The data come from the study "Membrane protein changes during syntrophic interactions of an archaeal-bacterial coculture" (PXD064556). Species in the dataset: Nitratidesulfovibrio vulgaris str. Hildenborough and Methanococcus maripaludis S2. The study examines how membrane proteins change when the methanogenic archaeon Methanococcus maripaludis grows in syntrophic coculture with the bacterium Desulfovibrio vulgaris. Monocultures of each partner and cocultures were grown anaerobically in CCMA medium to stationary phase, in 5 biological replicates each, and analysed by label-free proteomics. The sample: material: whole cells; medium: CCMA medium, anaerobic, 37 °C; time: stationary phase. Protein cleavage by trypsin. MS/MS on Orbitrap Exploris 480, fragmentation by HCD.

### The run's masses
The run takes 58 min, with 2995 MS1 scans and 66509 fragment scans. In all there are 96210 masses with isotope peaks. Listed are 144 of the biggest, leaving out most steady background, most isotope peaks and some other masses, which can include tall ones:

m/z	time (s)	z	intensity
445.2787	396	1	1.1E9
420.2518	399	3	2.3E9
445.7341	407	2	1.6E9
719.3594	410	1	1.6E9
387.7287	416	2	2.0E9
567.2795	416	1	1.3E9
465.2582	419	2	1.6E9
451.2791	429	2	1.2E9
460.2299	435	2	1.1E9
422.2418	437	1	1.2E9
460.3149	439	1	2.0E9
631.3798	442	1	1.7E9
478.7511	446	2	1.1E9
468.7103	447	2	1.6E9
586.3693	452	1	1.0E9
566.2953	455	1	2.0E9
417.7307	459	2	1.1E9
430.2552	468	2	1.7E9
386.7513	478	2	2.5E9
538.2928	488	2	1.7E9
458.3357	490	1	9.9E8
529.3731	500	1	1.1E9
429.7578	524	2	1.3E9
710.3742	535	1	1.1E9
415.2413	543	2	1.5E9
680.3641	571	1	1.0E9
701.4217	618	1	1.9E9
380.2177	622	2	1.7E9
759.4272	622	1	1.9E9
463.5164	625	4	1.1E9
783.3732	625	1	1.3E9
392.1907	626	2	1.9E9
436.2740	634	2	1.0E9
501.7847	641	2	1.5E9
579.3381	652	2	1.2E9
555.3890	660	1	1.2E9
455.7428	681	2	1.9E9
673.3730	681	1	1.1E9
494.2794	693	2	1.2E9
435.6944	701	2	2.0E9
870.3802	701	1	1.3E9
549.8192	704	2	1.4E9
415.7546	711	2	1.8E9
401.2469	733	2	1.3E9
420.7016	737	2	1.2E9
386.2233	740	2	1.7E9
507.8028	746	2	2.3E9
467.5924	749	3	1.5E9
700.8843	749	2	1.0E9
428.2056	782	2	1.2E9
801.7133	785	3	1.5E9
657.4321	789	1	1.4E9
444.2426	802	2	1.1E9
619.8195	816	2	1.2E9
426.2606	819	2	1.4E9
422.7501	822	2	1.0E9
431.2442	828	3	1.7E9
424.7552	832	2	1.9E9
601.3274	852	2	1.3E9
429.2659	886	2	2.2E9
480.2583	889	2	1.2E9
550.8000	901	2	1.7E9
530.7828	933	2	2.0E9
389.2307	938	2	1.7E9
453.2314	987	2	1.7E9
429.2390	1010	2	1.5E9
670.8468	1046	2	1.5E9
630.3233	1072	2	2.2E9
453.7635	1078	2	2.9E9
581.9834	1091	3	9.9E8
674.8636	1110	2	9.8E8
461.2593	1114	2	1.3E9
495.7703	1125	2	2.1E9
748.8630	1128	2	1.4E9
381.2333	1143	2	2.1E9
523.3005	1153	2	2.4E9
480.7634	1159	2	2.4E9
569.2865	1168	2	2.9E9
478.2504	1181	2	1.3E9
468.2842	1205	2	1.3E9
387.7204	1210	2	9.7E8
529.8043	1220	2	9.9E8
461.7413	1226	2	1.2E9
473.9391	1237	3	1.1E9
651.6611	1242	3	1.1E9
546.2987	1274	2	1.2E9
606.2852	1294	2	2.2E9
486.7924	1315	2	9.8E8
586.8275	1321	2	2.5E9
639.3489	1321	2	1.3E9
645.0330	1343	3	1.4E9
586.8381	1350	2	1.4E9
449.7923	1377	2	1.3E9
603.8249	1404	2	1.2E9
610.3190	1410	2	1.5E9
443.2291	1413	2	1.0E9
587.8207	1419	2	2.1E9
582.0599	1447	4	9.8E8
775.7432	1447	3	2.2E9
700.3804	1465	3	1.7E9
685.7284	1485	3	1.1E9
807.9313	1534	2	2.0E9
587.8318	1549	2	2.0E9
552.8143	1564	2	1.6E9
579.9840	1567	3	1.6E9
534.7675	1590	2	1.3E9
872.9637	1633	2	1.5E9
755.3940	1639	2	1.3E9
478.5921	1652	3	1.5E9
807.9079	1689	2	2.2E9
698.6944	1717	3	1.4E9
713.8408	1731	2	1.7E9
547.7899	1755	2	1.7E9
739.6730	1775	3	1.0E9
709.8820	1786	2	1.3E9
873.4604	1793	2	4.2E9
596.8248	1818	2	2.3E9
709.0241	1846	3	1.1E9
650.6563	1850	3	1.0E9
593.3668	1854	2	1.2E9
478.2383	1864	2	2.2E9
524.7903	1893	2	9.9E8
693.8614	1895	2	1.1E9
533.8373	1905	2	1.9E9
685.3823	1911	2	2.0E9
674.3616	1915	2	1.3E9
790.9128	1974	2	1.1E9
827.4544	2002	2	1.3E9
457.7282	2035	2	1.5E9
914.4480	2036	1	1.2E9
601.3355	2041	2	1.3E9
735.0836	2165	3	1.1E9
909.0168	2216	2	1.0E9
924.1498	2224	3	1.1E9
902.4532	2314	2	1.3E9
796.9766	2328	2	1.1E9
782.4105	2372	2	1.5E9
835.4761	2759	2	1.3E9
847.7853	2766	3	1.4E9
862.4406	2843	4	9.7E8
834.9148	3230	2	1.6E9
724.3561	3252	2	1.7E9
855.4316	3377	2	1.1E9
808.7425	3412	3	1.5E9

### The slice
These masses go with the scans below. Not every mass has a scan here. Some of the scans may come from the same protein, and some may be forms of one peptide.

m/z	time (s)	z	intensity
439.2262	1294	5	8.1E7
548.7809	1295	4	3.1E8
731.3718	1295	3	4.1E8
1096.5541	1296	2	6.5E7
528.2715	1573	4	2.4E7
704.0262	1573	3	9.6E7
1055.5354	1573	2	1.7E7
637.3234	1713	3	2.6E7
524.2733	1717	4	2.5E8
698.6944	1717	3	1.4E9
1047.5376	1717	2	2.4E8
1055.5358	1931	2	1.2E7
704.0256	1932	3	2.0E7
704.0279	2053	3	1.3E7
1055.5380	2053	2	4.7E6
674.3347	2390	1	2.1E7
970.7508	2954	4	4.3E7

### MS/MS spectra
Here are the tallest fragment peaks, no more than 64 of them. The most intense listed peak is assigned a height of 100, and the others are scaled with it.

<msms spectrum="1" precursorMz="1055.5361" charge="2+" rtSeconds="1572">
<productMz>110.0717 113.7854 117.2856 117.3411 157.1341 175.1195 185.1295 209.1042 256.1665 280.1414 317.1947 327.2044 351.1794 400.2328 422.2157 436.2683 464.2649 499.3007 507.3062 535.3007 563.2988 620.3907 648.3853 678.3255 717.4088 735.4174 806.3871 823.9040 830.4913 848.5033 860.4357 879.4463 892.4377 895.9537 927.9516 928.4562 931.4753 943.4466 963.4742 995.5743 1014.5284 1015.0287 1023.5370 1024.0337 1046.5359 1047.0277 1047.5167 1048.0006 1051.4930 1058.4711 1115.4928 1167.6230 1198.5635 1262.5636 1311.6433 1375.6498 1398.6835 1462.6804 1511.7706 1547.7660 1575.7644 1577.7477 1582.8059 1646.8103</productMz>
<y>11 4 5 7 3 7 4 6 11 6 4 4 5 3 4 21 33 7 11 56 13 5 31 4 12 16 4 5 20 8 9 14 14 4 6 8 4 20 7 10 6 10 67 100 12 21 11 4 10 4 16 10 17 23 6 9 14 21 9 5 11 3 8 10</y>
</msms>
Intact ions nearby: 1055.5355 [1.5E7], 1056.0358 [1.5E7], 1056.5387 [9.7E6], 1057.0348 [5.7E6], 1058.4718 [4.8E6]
Suggested sequence: AIAAHALSIFGDHQDVM[+15.9949]AAR [99%]
What each peak is:
175.1195 → y1
317.1947 → y3
563.2988 → y5
678.3255 → y6
806.3871 → y7
943.4466 → y8
1058.4711 → y9
1115.4928 → y10
1262.5636 → y11
1375.6498 → y12
1462.6804 → y13
1575.7644 → y14
892.4377 → y16^2+
927.9516 → y17^2+
963.4742 → y18^2+
185.1295 → b2
256.1665 → b3
327.2044 → b4
464.2649 → b5
535.3007 → b6
648.3853 → b7
735.4174 → b8
848.5033 → b9
995.5743 → b10
1167.6230 → b12
1547.7660 → b15
400.2328 → y4-CH4SO
499.3007 → y5-CH4SO
879.4463 → y8-CH4SO
1051.4930 → y10-CH4SO
1198.5635 → y11-CH4SO
1311.6433 → y12-CH4SO
1398.6835 → y13-CH4SO
1511.7706 → y14-CH4SO
1582.8059 → y15-CH4SO
860.4357 → y16-CH4SO^2+
895.9537 → y17-CH4SO^2+
931.4753 → y18-CH4SO^2+
717.4088 → b8-H2O
830.4913 → b9-H2O
157.1341 → a2
436.2683 → a5
507.3062 → a6
620.3907 → a7
1023.5370 → prec-CH4SO^2+
1046.5359 → prec-H2O^2+
1047.0277 → prec-NH3^2+
209.1042 → internal AH
280.1414 → internal AAH
351.1794 → internal AAHA
110.0717 → Imm-H
928.4562 → y17^2+ isotope
1024.0337 → prec-CH4SO^2+ isotope

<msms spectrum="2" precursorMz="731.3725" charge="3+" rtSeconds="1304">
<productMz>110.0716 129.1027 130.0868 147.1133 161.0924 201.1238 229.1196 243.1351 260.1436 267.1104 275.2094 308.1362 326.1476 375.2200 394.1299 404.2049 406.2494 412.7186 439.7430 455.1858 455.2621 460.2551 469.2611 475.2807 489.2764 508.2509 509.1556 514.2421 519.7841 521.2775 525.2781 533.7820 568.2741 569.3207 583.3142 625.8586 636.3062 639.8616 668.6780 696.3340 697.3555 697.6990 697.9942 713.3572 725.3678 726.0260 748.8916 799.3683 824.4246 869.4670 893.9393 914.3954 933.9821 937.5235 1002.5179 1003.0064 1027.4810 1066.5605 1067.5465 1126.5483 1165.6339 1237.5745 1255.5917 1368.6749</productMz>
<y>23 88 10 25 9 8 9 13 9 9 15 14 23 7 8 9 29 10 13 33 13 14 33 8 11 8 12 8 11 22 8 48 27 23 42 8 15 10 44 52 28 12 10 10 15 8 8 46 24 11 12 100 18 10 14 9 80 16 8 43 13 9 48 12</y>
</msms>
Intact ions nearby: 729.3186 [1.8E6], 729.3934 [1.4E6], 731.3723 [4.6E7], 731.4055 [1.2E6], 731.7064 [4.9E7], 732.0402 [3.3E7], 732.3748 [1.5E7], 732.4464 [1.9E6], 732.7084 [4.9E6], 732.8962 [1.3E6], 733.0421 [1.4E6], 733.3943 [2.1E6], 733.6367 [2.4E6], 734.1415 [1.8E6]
Suggested sequence: TSHELQKIEVIDYDDMKK [99%]
What each peak is:
147.1133 → y1
275.2094 → y2
406.2494 → y3
521.2775 → y4
636.3062 → y5
799.3683 → y6
914.3954 → y7
1027.4810 → y8
514.2421 → y8^2+
1126.5483 → y9
1255.5917 → y10
1368.6749 → y11
748.8916 → y12^2+
869.4670 → y14^2+
933.9821 → y15^2+
1002.5179 → y16^2+
668.6780 → y16^3+
326.1476 → b3
455.1858 → b4
568.2741 → b5
696.3340 → b6
824.4246 → b7
412.7186 → b7^2+
937.5235 → b8
469.2611 → b8^2+
1066.5605 → b9
533.7820 → b9^2+
1165.6339 → b10
583.3142 → b10^2+
639.8616 → b11^2+
893.9393 → b15^2+
129.1027 → y1-H2O
130.0868 → y1-NH3
1237.5745 → y10-H2O
308.1362 → b3-H2O
404.2049 → b7-NH3^2+
460.2551 → b8-H2O^2+
161.0924 → a2
725.3678 → prec-H2O^3+
201.1238 → internal EV-CO
229.1196 → internal EV
243.1351 → internal EL
260.1436 → internal MK
267.1104 → internal HE
508.2509 → internal HELQ
509.1556 → internal DYDD
110.0716 → Imm-H

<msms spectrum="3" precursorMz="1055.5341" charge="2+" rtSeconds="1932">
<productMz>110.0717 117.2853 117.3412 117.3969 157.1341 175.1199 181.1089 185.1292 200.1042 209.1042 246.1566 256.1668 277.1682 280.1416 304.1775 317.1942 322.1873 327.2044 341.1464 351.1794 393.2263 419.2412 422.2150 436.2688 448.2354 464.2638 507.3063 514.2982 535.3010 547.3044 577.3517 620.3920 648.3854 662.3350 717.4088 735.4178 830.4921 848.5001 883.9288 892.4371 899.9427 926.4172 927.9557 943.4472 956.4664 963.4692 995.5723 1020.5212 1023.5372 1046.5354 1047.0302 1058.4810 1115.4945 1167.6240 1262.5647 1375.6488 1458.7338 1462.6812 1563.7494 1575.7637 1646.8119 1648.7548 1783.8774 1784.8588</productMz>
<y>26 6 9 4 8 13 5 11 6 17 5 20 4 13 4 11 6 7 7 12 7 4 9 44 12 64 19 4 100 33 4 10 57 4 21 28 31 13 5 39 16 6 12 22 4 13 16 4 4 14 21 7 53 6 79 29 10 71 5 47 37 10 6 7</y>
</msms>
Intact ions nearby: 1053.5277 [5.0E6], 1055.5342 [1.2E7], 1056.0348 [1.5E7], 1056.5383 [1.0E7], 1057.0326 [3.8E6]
Same precursor as scan 1, but 6 min later. A modification may sit on another residue here, which would move the fragments between the two sites. The peaks in common include that scan's y10, y11, y12, y13, y14, y16^2+, y17^2+ and y18^2+.
Suggested sequence: AIAAHALSIFGDH[+15.9949]QDVMAAR [99%]
What each peak is:
175.1199 → y1
246.1566 → y2
317.1942 → y3
448.2354 → y4
547.3044 → y5
662.3350 → y6
943.4472 → y8
1058.4810 → y9
1115.4945 → y10
1262.5647 → y11
1375.6488 → y12
1462.6812 → y13
1575.7637 → y14
1646.8119 → y15
1783.8774 → y16
892.4371 → y16^2+
927.9557 → y17^2+
963.4692 → y18^2+
185.1292 → b2
256.1668 → b3
327.2044 → b4
464.2638 → b5
535.3010 → b6
648.3854 → b7
735.4178 → b8
848.5001 → b9
995.5723 → b10
1167.6240 → b12
1563.7494 → b15
926.4172 → y8-NH3
883.9288 → y16-NH3^2+
717.4088 → b8-H2O
830.4921 → b9-H2O
157.1341 → a2
436.2688 → a5
507.3063 → a6
620.3920 → a7
1046.5354 → prec-H2O^2+
181.1089 → internal AH-CO
209.1042 → internal AH
280.1416 → internal AAH
322.1873 → internal HAL
351.1794 → internal AAHA
393.2263 → internal IAAH
110.0717 → Imm-H
1047.0302 → prec-H2O^2+ isotope

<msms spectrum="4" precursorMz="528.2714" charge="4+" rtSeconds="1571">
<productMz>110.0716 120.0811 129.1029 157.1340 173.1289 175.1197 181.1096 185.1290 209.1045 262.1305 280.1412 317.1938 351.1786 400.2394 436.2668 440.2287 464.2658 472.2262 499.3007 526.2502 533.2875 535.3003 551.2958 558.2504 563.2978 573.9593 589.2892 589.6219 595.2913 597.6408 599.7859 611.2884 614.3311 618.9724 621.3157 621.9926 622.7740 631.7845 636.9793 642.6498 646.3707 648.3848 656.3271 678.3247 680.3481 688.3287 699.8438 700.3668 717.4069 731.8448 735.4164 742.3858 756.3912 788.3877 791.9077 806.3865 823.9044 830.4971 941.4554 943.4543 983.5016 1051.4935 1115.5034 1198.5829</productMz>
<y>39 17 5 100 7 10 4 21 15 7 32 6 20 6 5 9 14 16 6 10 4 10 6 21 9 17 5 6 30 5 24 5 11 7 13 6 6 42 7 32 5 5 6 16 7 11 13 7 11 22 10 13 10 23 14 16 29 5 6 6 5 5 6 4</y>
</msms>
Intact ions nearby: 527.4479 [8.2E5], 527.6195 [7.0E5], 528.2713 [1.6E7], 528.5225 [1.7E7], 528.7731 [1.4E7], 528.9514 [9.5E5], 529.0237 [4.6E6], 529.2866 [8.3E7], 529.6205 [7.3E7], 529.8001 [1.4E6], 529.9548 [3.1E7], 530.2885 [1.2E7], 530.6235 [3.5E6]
The same neutral mass as scan 1, in a different charge state and at about the same time. The peaks in common include that scan's b8, y1, y3, y5, y6, y7, y8 and y10.
Suggested sequence: AIAAHALSIFGDHQDVM[+15.9949]AAR [99%]
What each peak is:
175.1197 → y1
317.1938 → y3
563.2978 → y5
678.3247 → y6
806.3865 → y7
943.4543 → y8
472.2262 → y8^2+
1115.5034 → y10
558.2504 → y10^2+
631.7845 → y11^2+
688.3287 → y12^2+
731.8448 → y13^2+
788.3877 → y14^2+
595.2913 → y16^3+
618.9724 → y17^3+
642.6498 → y18^3+
680.3481 → y19^3+
185.1290 → b2
464.2658 → b5
535.3003 → b6
648.3848 → b7
735.4164 → b8
499.3007 → y5-CH4SO
614.3311 → y6-CH4SO
742.3858 → y7-CH4SO
440.2287 → y8-CH4SO^2+
1051.4935 → y10-CH4SO
526.2502 → y10-CH4SO^2+
599.7859 → y11-CH4SO^2+
622.7740 → y11-H2O^2+
656.3271 → y12-CH4SO^2+
699.8438 → y13-CH4SO^2+
756.3912 → y14-CH4SO^2+
717.4069 → b8-H2O
830.4971 → b9-H2O
157.1340 → a2
436.2668 → a5
181.1096 → internal AH-CO
209.1045 → internal AH
280.1412 → internal AAH
351.1786 → internal AAHA
110.0716 → Imm-H
120.0811 → Imm-F

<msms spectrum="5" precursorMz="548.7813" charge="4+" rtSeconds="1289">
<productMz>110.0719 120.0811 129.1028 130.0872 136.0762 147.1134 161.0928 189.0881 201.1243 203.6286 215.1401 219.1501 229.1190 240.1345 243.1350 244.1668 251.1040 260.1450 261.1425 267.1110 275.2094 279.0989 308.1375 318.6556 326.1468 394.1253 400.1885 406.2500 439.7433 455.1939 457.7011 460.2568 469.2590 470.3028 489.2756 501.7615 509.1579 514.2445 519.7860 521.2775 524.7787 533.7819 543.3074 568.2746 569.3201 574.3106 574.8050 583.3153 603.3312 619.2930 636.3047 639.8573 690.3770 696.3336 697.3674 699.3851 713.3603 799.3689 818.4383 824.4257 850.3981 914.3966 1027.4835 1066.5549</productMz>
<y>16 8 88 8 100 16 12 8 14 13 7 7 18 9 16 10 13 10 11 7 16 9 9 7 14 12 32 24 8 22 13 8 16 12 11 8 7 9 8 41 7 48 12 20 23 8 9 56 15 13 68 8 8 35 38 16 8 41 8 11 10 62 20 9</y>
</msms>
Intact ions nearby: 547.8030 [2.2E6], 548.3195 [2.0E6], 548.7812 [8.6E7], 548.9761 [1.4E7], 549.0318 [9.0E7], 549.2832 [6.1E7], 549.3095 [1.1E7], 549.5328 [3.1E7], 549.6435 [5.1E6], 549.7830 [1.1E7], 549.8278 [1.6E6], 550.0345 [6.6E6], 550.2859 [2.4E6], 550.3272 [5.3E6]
Same neutral mass as scan 2, in a different charge state and at about the same time. The peaks in common include scan 2's y2, y3, y4, y5, y6, y7, y8 and y8^2+.
Suggested sequence: TSHELQKIEVIDYDDMKK [99%]
What each peak is:
147.1134 → y1
275.2094 → y2
406.2500 → y3
203.6286 → y3^2+
521.2775 → y4
261.1425 → y4^2+
636.3047 → y5
318.6556 → y5^2+
799.3689 → y6
400.1885 → y6^2+
914.3966 → y7
457.7011 → y7^2+
1027.4835 → y8
514.2445 → y8^2+
501.7615 → y16^4+
189.0881 → b2
326.1468 → b3
455.1939 → b4
568.2746 → b5
696.3336 → b6
824.4257 → b7
469.2590 → b8^2+
1066.5549 → b9
533.7819 → b9^2+
583.3153 → b10^2+
639.8573 → b11^2+
697.3674 → b12^2+
129.1028 → y1-H2O
130.0872 → y1-NH3
619.2930 → y10-H2O^2+
308.1375 → b3-H2O
460.2568 → b8-H2O^2+
524.7787 → b9-H2O^2+
574.3106 → b10-H2O^2+
574.8050 → b10-NH3^2+
161.0928 → a2
201.1243 → internal EV-CO
215.1401 → internal EL-CO
229.1190 → internal EV
243.1350 → internal EL
251.1040 → internal DY-CO
260.1450 → internal MK
267.1110 → internal HE
279.0989 → internal DY
394.1253 → internal DYD
470.3028 → internal KIEV
110.0719 → Imm-H
136.0762 → Imm-Y
Further peaks fit a co-eluting peptide: RVGMVFQKPNPFPK, 3+, precursor 548.98. Ions: y2 244.1668, b5 543.3074, b6 690.3770, y6 699.3851, b7 818.4383

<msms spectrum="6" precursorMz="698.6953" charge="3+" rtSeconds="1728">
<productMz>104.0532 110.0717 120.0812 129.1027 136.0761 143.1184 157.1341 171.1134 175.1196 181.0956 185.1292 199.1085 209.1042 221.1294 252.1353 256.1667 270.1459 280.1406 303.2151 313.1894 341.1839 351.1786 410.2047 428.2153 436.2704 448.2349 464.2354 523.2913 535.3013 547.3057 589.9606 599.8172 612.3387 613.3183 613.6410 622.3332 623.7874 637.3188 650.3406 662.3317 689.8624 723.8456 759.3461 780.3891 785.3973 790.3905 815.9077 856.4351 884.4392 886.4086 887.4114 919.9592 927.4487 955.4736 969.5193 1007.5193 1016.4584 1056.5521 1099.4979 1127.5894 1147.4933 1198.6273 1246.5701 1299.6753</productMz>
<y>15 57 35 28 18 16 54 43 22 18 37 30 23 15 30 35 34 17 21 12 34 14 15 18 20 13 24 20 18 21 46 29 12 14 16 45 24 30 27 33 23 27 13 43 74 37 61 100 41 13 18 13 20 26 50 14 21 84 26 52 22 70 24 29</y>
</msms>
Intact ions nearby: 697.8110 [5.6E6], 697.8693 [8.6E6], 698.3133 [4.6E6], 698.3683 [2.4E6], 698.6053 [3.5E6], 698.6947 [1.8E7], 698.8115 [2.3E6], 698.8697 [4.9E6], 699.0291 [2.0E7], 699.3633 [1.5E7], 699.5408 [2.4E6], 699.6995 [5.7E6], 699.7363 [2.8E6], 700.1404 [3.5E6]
Relative to scan 3, the neutral mass is about 15.99 Da lighter. The peaks in common include scan 3's b2, b3, b6, y1, y4, y5 and y6. Shifted by that mass, divided by the ion's charge: scan 3's y8 to 927.4487, y10 to 1099.4979, y11 to 1246.5701, y16^2+ to 884.4392, y17^2+ to 919.9592.
Suggested sequence: AIAAHALSIFGDHQDVMAAR [99%]
What each peak is:
175.1196 → y1
448.2349 → y4
547.3057 → y5
662.3317 → y6
790.3905 → y7
927.4487 → y8
1099.4979 → y10
1246.5701 → y11
623.7874 → y11^2+
723.8456 → y13^2+
780.3891 → y14^2+
815.9077 → y15^2+
884.4392 → y16^2+
919.9592 → y17^2+
613.6410 → y17^3+
955.4736 → y18^2+
637.3188 → y18^3+
185.1292 → b2
256.1667 → b3
535.3013 → b6
157.1341 → a2
280.1406 → internal AAH
351.1786 → internal AAHA
104.0532 → Imm-M
110.0717 → Imm-H
120.0812 → Imm-F

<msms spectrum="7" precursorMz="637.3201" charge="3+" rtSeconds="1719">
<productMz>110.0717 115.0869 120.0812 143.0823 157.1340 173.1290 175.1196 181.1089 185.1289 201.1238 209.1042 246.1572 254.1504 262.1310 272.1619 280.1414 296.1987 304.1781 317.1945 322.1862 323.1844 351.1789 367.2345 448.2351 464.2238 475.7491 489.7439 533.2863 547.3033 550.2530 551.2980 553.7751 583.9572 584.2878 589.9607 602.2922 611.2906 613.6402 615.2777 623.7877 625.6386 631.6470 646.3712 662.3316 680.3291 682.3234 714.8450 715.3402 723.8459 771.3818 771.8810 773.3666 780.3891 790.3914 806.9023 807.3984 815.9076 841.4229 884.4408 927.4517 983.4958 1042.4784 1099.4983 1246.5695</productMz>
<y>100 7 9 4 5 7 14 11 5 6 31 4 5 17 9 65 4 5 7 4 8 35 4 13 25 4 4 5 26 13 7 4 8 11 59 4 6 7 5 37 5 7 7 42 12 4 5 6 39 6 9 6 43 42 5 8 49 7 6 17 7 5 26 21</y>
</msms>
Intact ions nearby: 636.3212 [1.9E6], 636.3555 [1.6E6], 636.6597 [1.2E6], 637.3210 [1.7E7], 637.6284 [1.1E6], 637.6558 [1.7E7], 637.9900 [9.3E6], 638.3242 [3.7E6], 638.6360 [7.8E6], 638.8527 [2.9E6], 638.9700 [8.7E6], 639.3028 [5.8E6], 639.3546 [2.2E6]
Compared with scan 6, this peptide measures about 184.13 Da lighter. Shared peaks include that scan's y10, y11, y11^2+, y13^2+, y14^2+, y15^2+, y16^2+ and y17^3+. Shifted by that mass: scan 6's b6 to 351.1789 (b4 here).
Suggested sequence: AAHALSIFGDHQDVMAAR [99%]
What each peak is:
175.1196 → y1
246.1572 → y2
317.1945 → y3
448.2351 → y4
547.3033 → y5
662.3316 → y6
790.3914 → y7
927.4517 → y8
464.2238 → y8^2+
1042.4784 → y9
1099.4983 → y10
550.2530 → y10^2+
1246.5695 → y11
623.7877 → y11^2+
680.3291 → y12^2+
723.8459 → y13^2+
780.3891 → y14^2+
815.9076 → y15^2+
884.4408 → y16^2+
589.9607 → y16^3+
613.6402 → y17^3+
143.0823 → b2
280.1414 → b3
351.1789 → b4
551.2980 → b6
983.4958 → b10
682.3234 → b13^2+
773.3666 → y7-NH3
615.2777 → y11-NH3^2+
714.8450 → y13-H2O^2+
771.3818 → y14-H2O^2+
771.8810 → y14-NH3^2+
806.9023 → y15-H2O^2+
807.3984 → y15-NH3^2+
262.1310 → b3-H2O
533.2863 → b6-H2O
646.3712 → b7-H2O
115.0869 → a2
323.1844 → a4
631.6470 → prec-NH3^3+
157.1340 → internal AL-CO
173.1290 → internal LS-CO
181.1089 → internal AH-CO
185.1289 → internal AL
201.1238 → internal LS
209.1042 → internal AH
254.1504 → internal ALS-H2O
272.1619 → internal ALS
322.1862 → internal HAL
110.0717 → Imm-H
120.0812 → Imm-F
715.3402 → y13-H2O^2+ isotope

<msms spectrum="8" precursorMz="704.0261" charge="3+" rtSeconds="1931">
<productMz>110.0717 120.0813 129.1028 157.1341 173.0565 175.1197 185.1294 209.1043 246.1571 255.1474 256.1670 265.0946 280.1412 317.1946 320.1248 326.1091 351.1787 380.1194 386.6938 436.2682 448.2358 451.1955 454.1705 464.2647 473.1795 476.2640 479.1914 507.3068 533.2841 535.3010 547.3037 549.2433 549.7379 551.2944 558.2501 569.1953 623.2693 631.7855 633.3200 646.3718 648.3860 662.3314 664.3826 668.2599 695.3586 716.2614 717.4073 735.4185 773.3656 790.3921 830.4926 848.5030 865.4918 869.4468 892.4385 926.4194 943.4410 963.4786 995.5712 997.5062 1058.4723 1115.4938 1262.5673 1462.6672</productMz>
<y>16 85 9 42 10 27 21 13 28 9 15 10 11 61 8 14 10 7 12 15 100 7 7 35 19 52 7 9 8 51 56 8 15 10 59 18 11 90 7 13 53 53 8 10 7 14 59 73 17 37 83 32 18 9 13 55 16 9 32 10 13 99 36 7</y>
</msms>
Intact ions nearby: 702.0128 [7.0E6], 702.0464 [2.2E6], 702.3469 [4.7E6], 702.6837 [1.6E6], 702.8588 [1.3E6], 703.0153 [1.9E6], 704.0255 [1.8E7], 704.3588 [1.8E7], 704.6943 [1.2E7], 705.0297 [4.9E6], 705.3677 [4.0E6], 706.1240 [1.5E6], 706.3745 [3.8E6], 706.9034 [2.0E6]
The same neutral mass as scan 4, at another charge, but 6 min later. A modification may sit on another residue here, which would move the fragments between the two sites. Shared peaks include scan 4's b7, b8, y1, y3, y8, y10, y10^2+ and y11^2+.
Suggested sequence: AIAAHALSIFGDH[+15.9949]QDVMAAR [99%]
What each peak is:
175.1197 → y1
246.1571 → y2
317.1946 → y3
448.2358 → y4
547.3037 → y5
662.3314 → y6
790.3921 → y7
943.4410 → y8
1058.4723 → y9
1115.4938 → y10
558.2501 → y10^2+
1262.5673 → y11
631.7855 → y11^2+
892.4385 → y16^2+
963.4786 → y18^2+
185.1294 → b2
256.1670 → b3
464.2647 → b5
535.3010 → b6
648.3860 → b7
735.4185 → b8
848.5030 → b9
995.5712 → b10
773.3656 → y7-NH3
386.6938 → y7-H2O^2+
926.4194 → y8-NH3
549.2433 → y10-H2O^2+
549.7379 → y10-NH3^2+
623.2693 → y11-NH3^2+
717.4073 → b8-H2O
830.4926 → b9-H2O
157.1341 → a2
436.2682 → a5
507.3068 → a6
173.0565 → internal GD
209.1043 → internal AH
280.1412 → internal AAH
320.1248 → internal FGD
326.1091 → internal GDH[+15.9949]
351.1787 → internal AAHA
454.1705 → internal GDH[+15.9949]Q
473.1795 → internal FGDH[+15.9949]
110.0717 → Imm-H
120.0813 → Imm-F

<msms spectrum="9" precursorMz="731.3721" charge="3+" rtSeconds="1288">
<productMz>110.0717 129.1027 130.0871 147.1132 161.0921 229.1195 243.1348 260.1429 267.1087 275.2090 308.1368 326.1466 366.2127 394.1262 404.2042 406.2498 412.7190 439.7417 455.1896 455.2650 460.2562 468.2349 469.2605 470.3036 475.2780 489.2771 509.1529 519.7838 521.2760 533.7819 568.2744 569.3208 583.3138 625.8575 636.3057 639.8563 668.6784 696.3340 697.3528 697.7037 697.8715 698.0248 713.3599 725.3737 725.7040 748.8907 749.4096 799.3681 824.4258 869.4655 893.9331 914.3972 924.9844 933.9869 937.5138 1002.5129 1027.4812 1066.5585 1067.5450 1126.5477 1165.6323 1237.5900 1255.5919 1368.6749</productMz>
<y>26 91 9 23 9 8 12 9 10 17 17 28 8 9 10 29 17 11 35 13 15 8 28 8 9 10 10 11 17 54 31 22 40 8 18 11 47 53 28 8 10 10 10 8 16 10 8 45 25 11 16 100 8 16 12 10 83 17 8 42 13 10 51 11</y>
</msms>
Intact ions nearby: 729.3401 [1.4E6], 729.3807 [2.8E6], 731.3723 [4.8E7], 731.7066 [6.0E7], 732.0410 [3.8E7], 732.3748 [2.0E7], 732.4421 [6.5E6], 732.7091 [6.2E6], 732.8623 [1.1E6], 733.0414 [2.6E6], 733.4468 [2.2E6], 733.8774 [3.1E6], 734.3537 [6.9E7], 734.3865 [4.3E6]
The same precursor as scan 2 and at about the same time. Recurring here: that scan's y9, y10, y11, y12^2+, y14^2+, y15^2+, y16^2+ and y16^3+.
Suggested sequence: TSHELQKIEVIDYDDMKK [99%]
What each peak is:
147.1132 → y1
275.2090 → y2
406.2498 → y3
521.2760 → y4
636.3057 → y5
799.3681 → y6
914.3972 → y7
1027.4812 → y8
1126.5477 → y9
1255.5919 → y10
1368.6749 → y11
748.8907 → y12^2+
869.4655 → y14^2+
933.9869 → y15^2+
1002.5129 → y16^2+
668.6784 → y16^3+
326.1466 → b3
455.1896 → b4
568.2744 → b5
696.3340 → b6
824.4258 → b7
412.7190 → b7^2+
937.5138 → b8
469.2605 → b8^2+
1066.5585 → b9
533.7819 → b9^2+
1165.6323 → b10
583.3138 → b10^2+
639.8563 → b11^2+
893.9331 → b15^2+
129.1027 → y1-H2O
130.0871 → y1-NH3
1237.5900 → y10-H2O
924.9844 → y15-H2O^2+
308.1368 → b3-H2O
404.2042 → b7-NH3^2+
460.2562 → b8-H2O^2+
161.0921 → a2
725.3737 → prec-H2O^3+
229.1195 → internal EV
243.1348 → internal EL
260.1429 → internal MK
267.1087 → internal HE
394.1262 → internal DYD
509.1529 → internal DYDD
110.0717 → Imm-H
725.7040 → prec-H2O^3+ isotope

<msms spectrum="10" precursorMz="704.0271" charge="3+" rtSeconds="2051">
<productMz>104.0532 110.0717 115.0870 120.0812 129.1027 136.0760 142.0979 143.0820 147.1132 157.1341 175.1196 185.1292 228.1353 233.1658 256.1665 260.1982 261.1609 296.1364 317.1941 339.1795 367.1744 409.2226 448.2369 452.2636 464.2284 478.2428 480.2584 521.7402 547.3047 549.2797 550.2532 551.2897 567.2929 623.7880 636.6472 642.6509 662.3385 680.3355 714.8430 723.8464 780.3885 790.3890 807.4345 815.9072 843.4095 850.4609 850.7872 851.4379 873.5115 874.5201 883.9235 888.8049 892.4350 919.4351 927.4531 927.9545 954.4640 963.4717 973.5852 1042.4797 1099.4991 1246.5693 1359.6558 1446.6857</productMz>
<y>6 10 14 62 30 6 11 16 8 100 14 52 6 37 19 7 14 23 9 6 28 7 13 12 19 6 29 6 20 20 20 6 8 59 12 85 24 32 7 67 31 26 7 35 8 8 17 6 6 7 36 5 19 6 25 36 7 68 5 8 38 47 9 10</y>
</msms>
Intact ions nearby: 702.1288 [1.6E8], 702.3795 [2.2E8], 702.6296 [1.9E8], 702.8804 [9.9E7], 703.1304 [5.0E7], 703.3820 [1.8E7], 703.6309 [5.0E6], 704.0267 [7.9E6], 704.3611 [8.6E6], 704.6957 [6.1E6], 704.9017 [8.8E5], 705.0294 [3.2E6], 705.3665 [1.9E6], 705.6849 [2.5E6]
The same neutral mass as scan 1, in a different charge state, but 8 min later. A modification may sit on another residue here, which would move the fragments between the two sites. The peaks in common include that scan's b2, b3, y1, y3, y16^2+, y17^2+ and y18^2+.
Suggested sequence: AIAAH[+15.9949]ALSIFGDHQDVMAAR [90%]
What each peak is:
175.1196 → y1
317.1941 → y3
448.2369 → y4
547.3047 → y5
662.3385 → y6
790.3890 → y7
927.4531 → y8
464.2284 → y8^2+
1042.4797 → y9
521.7402 → y9^2+
1099.4991 → y10
550.2532 → y10^2+
1246.5693 → y11
623.7880 → y11^2+
1359.6558 → y12
680.3355 → y12^2+
1446.6857 → y13
723.8464 → y13^2+
780.3885 → y14^2+
815.9072 → y15^2+
892.4350 → y16^2+
927.9545 → y17^2+
963.4717 → y18^2+
642.6509 → y18^3+
185.1292 → b2
256.1665 → b3
480.2584 → b5
714.8430 → y13-H2O^2+
883.9235 → y16-NH3^2+
919.4351 → y17-NH3^2+
954.4640 → y18-H2O^2+
157.1341 → a2
452.2636 → a5
115.0870 → internal AA-CO
143.0820 → internal AA
233.1658 → internal IF-CO
261.1609 → internal IF
296.1364 → internal AAH[+15.9949]
367.1744 → internal AAH[+15.9949]A
409.2226 → internal IAAH[+15.9949]
104.0532 → Imm-M
110.0717 → Imm-H
120.0812 → Imm-F

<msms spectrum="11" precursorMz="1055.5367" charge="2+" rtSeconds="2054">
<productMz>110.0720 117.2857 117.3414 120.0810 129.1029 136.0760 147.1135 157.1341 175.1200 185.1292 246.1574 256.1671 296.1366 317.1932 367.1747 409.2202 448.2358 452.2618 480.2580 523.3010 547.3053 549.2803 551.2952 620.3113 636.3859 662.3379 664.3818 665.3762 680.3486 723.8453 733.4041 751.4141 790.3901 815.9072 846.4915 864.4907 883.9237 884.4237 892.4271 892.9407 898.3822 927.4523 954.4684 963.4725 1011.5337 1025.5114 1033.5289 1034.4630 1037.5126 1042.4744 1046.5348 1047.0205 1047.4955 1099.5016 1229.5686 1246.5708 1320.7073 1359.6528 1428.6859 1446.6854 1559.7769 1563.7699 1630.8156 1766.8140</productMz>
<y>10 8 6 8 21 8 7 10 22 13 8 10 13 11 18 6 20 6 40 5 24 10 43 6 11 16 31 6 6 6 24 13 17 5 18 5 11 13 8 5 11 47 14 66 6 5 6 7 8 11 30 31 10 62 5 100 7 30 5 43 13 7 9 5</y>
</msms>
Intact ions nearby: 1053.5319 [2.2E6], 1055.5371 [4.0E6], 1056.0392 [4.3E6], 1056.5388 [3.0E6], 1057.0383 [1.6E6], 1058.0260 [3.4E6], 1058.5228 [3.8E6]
Same neutral mass as scan 10, in a different charge state and at about the same time. The peaks in common include scan 10's y10, y11, y12, y13, y13^2+, y15^2+, y16^2+ and y18^2+.
Suggested sequence: AIAAH[+15.9949]ALSIFGDHQDVMAAR [75%]; else none of these [25%]
What each peak is:
175.1200 → y1
246.1574 → y2
317.1932 → y3
448.2358 → y4
547.3053 → y5
662.3379 → y6
790.3901 → y7
927.4523 → y8
1042.4744 → y9
1099.5016 → y10
1246.5708 → y11
1359.6528 → y12
1446.6854 → y13
723.8453 → y13^2+
1559.7769 → y14
1630.8156 → y15
815.9072 → y15^2+
892.4271 → y16^2+
963.4725 → y18^2+
185.1292 → b2
256.1671 → b3
480.2580 → b5
551.2952 → b6
664.3818 → b7
751.4141 → b8
864.4907 → b9
1563.7699 → b15
1428.6859 → y13-H2O
883.9237 → y16-NH3^2+
954.4684 → y18-H2O^2+
733.4041 → b8-H2O
846.4915 → b9-H2O
157.1341 → a2
452.2618 → a5
523.3010 → a6
636.3859 → a7
1046.5348 → prec-H2O^2+
1047.0205 → prec-NH3^2+
296.1366 → internal AAH[+15.9949]
367.1747 → internal AAH[+15.9949]A
409.2202 → internal IAAH[+15.9949]
110.0720 → Imm-H
120.0810 → Imm-F
884.4237 → y16-NH3^2+ isotope

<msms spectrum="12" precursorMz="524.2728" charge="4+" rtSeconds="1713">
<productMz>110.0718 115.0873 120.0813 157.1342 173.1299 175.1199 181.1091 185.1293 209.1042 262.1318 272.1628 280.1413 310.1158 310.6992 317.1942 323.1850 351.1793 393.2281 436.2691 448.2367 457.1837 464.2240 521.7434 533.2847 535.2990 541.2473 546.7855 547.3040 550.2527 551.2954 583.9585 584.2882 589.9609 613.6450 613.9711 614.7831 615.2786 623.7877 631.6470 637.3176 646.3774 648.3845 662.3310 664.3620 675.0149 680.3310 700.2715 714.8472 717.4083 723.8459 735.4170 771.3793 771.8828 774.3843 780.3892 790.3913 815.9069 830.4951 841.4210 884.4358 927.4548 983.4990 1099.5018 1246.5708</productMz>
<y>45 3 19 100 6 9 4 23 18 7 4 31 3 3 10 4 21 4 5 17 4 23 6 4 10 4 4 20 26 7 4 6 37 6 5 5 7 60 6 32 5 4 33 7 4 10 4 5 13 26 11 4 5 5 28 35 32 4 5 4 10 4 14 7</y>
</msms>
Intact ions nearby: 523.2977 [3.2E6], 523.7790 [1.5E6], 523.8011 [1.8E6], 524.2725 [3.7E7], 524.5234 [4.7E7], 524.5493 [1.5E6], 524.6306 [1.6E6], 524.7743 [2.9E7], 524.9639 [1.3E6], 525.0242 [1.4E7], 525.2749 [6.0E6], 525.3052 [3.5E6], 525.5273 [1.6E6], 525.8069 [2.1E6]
Same neutral mass as scan 6, at another charge and at about the same time. Shared peaks include that scan's y11, y11^2+, y13^2+, y14^2+, y15^2+, y16^2+, y17^3+ and y18^3+.
Suggested sequence: AIAAHALSIFGDHQDVMAAR [99%]
What each peak is:
175.1199 → y1
317.1942 → y3
448.2367 → y4
547.3040 → y5
662.3310 → y6
790.3913 → y7
927.4548 → y8
464.2240 → y8^2+
521.7434 → y9^2+
1099.5018 → y10
550.2527 → y10^2+
1246.5708 → y11
623.7877 → y11^2+
680.3310 → y12^2+
723.8459 → y13^2+
780.3892 → y14^2+
815.9069 → y15^2+
884.4358 → y16^2+
589.9609 → y16^3+
613.6450 → y17^3+
637.3176 → y18^3+
675.0149 → y19^3+
185.1293 → b2
535.2990 → b6
648.3845 → b7
735.4170 → b8
774.3843 → b15^2+
541.2473 → y10-H2O^2+
614.7831 → y11-H2O^2+
615.2786 → y11-NH3^2+
714.8472 → y13-H2O^2+
771.3793 → y14-H2O^2+
717.4083 → b8-H2O
830.4951 → b9-H2O
157.1342 → a2
181.1091 → internal AH-CO
209.1042 → internal AH
272.1628 → internal ALS
280.1413 → internal AAH
310.1158 → internal GDH
351.1793 → internal AAHA
393.2281 → internal IAAH
457.1837 → internal FGDH
110.0718 → Imm-H
120.0813 → Imm-F
771.8828 → y14-H2O^2+ isotope

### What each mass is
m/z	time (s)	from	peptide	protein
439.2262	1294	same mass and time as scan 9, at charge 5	TSHELQKIEVIDYDDMKK	poR
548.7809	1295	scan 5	TSHELQKIEVIDYDDMKK	poR
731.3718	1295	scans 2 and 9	TSHELQKIEVIDYDDMKK	poR
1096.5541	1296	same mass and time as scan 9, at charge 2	TSHELQKIEVIDYDDMKK	poR
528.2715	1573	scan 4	AIAAHALSIFGDHQDVM[+15.9949]AAR	poR
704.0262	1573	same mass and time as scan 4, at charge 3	AIAAHALSIFGDHQDVM[+15.9949]AAR	poR
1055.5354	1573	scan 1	AIAAHALSIFGDHQDVM[+15.9949]AAR	poR
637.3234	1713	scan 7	AAHALSIFGDHQDVMAAR	poR
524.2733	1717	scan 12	AIAAHALSIFGDHQDVMAAR	poR
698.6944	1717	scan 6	AIAAHALSIFGDHQDVMAAR	poR
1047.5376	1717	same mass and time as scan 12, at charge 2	AIAAHALSIFGDHQDVMAAR	poR
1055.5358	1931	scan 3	AIAAHALSIFGDH[+15.9949]QDVMAAR	poR
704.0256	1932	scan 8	AIAAHALSIFGDH[+15.9949]QDVMAAR	poR
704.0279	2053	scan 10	AIAAH[+15.9949]ALSIFGDHQDVMAAR	poR
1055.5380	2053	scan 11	AIAAH[+15.9949]ALSIFGDHQDVMAAR (uncertain)	poR, if the peptide is right
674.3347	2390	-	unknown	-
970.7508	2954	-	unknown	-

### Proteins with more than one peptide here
- Scans 1, 2, 3, 4, 5, 6, 7, 8, 9, 10 and 12: 3 peptides of Pyruvate:ferredoxin oxidoreductase (poR, Q726T1, Nitratidesulfovibrio vulgaris). These scans cover residues 115-134 and 176-193 of its 1215 residues. Scan 11 may belong here too.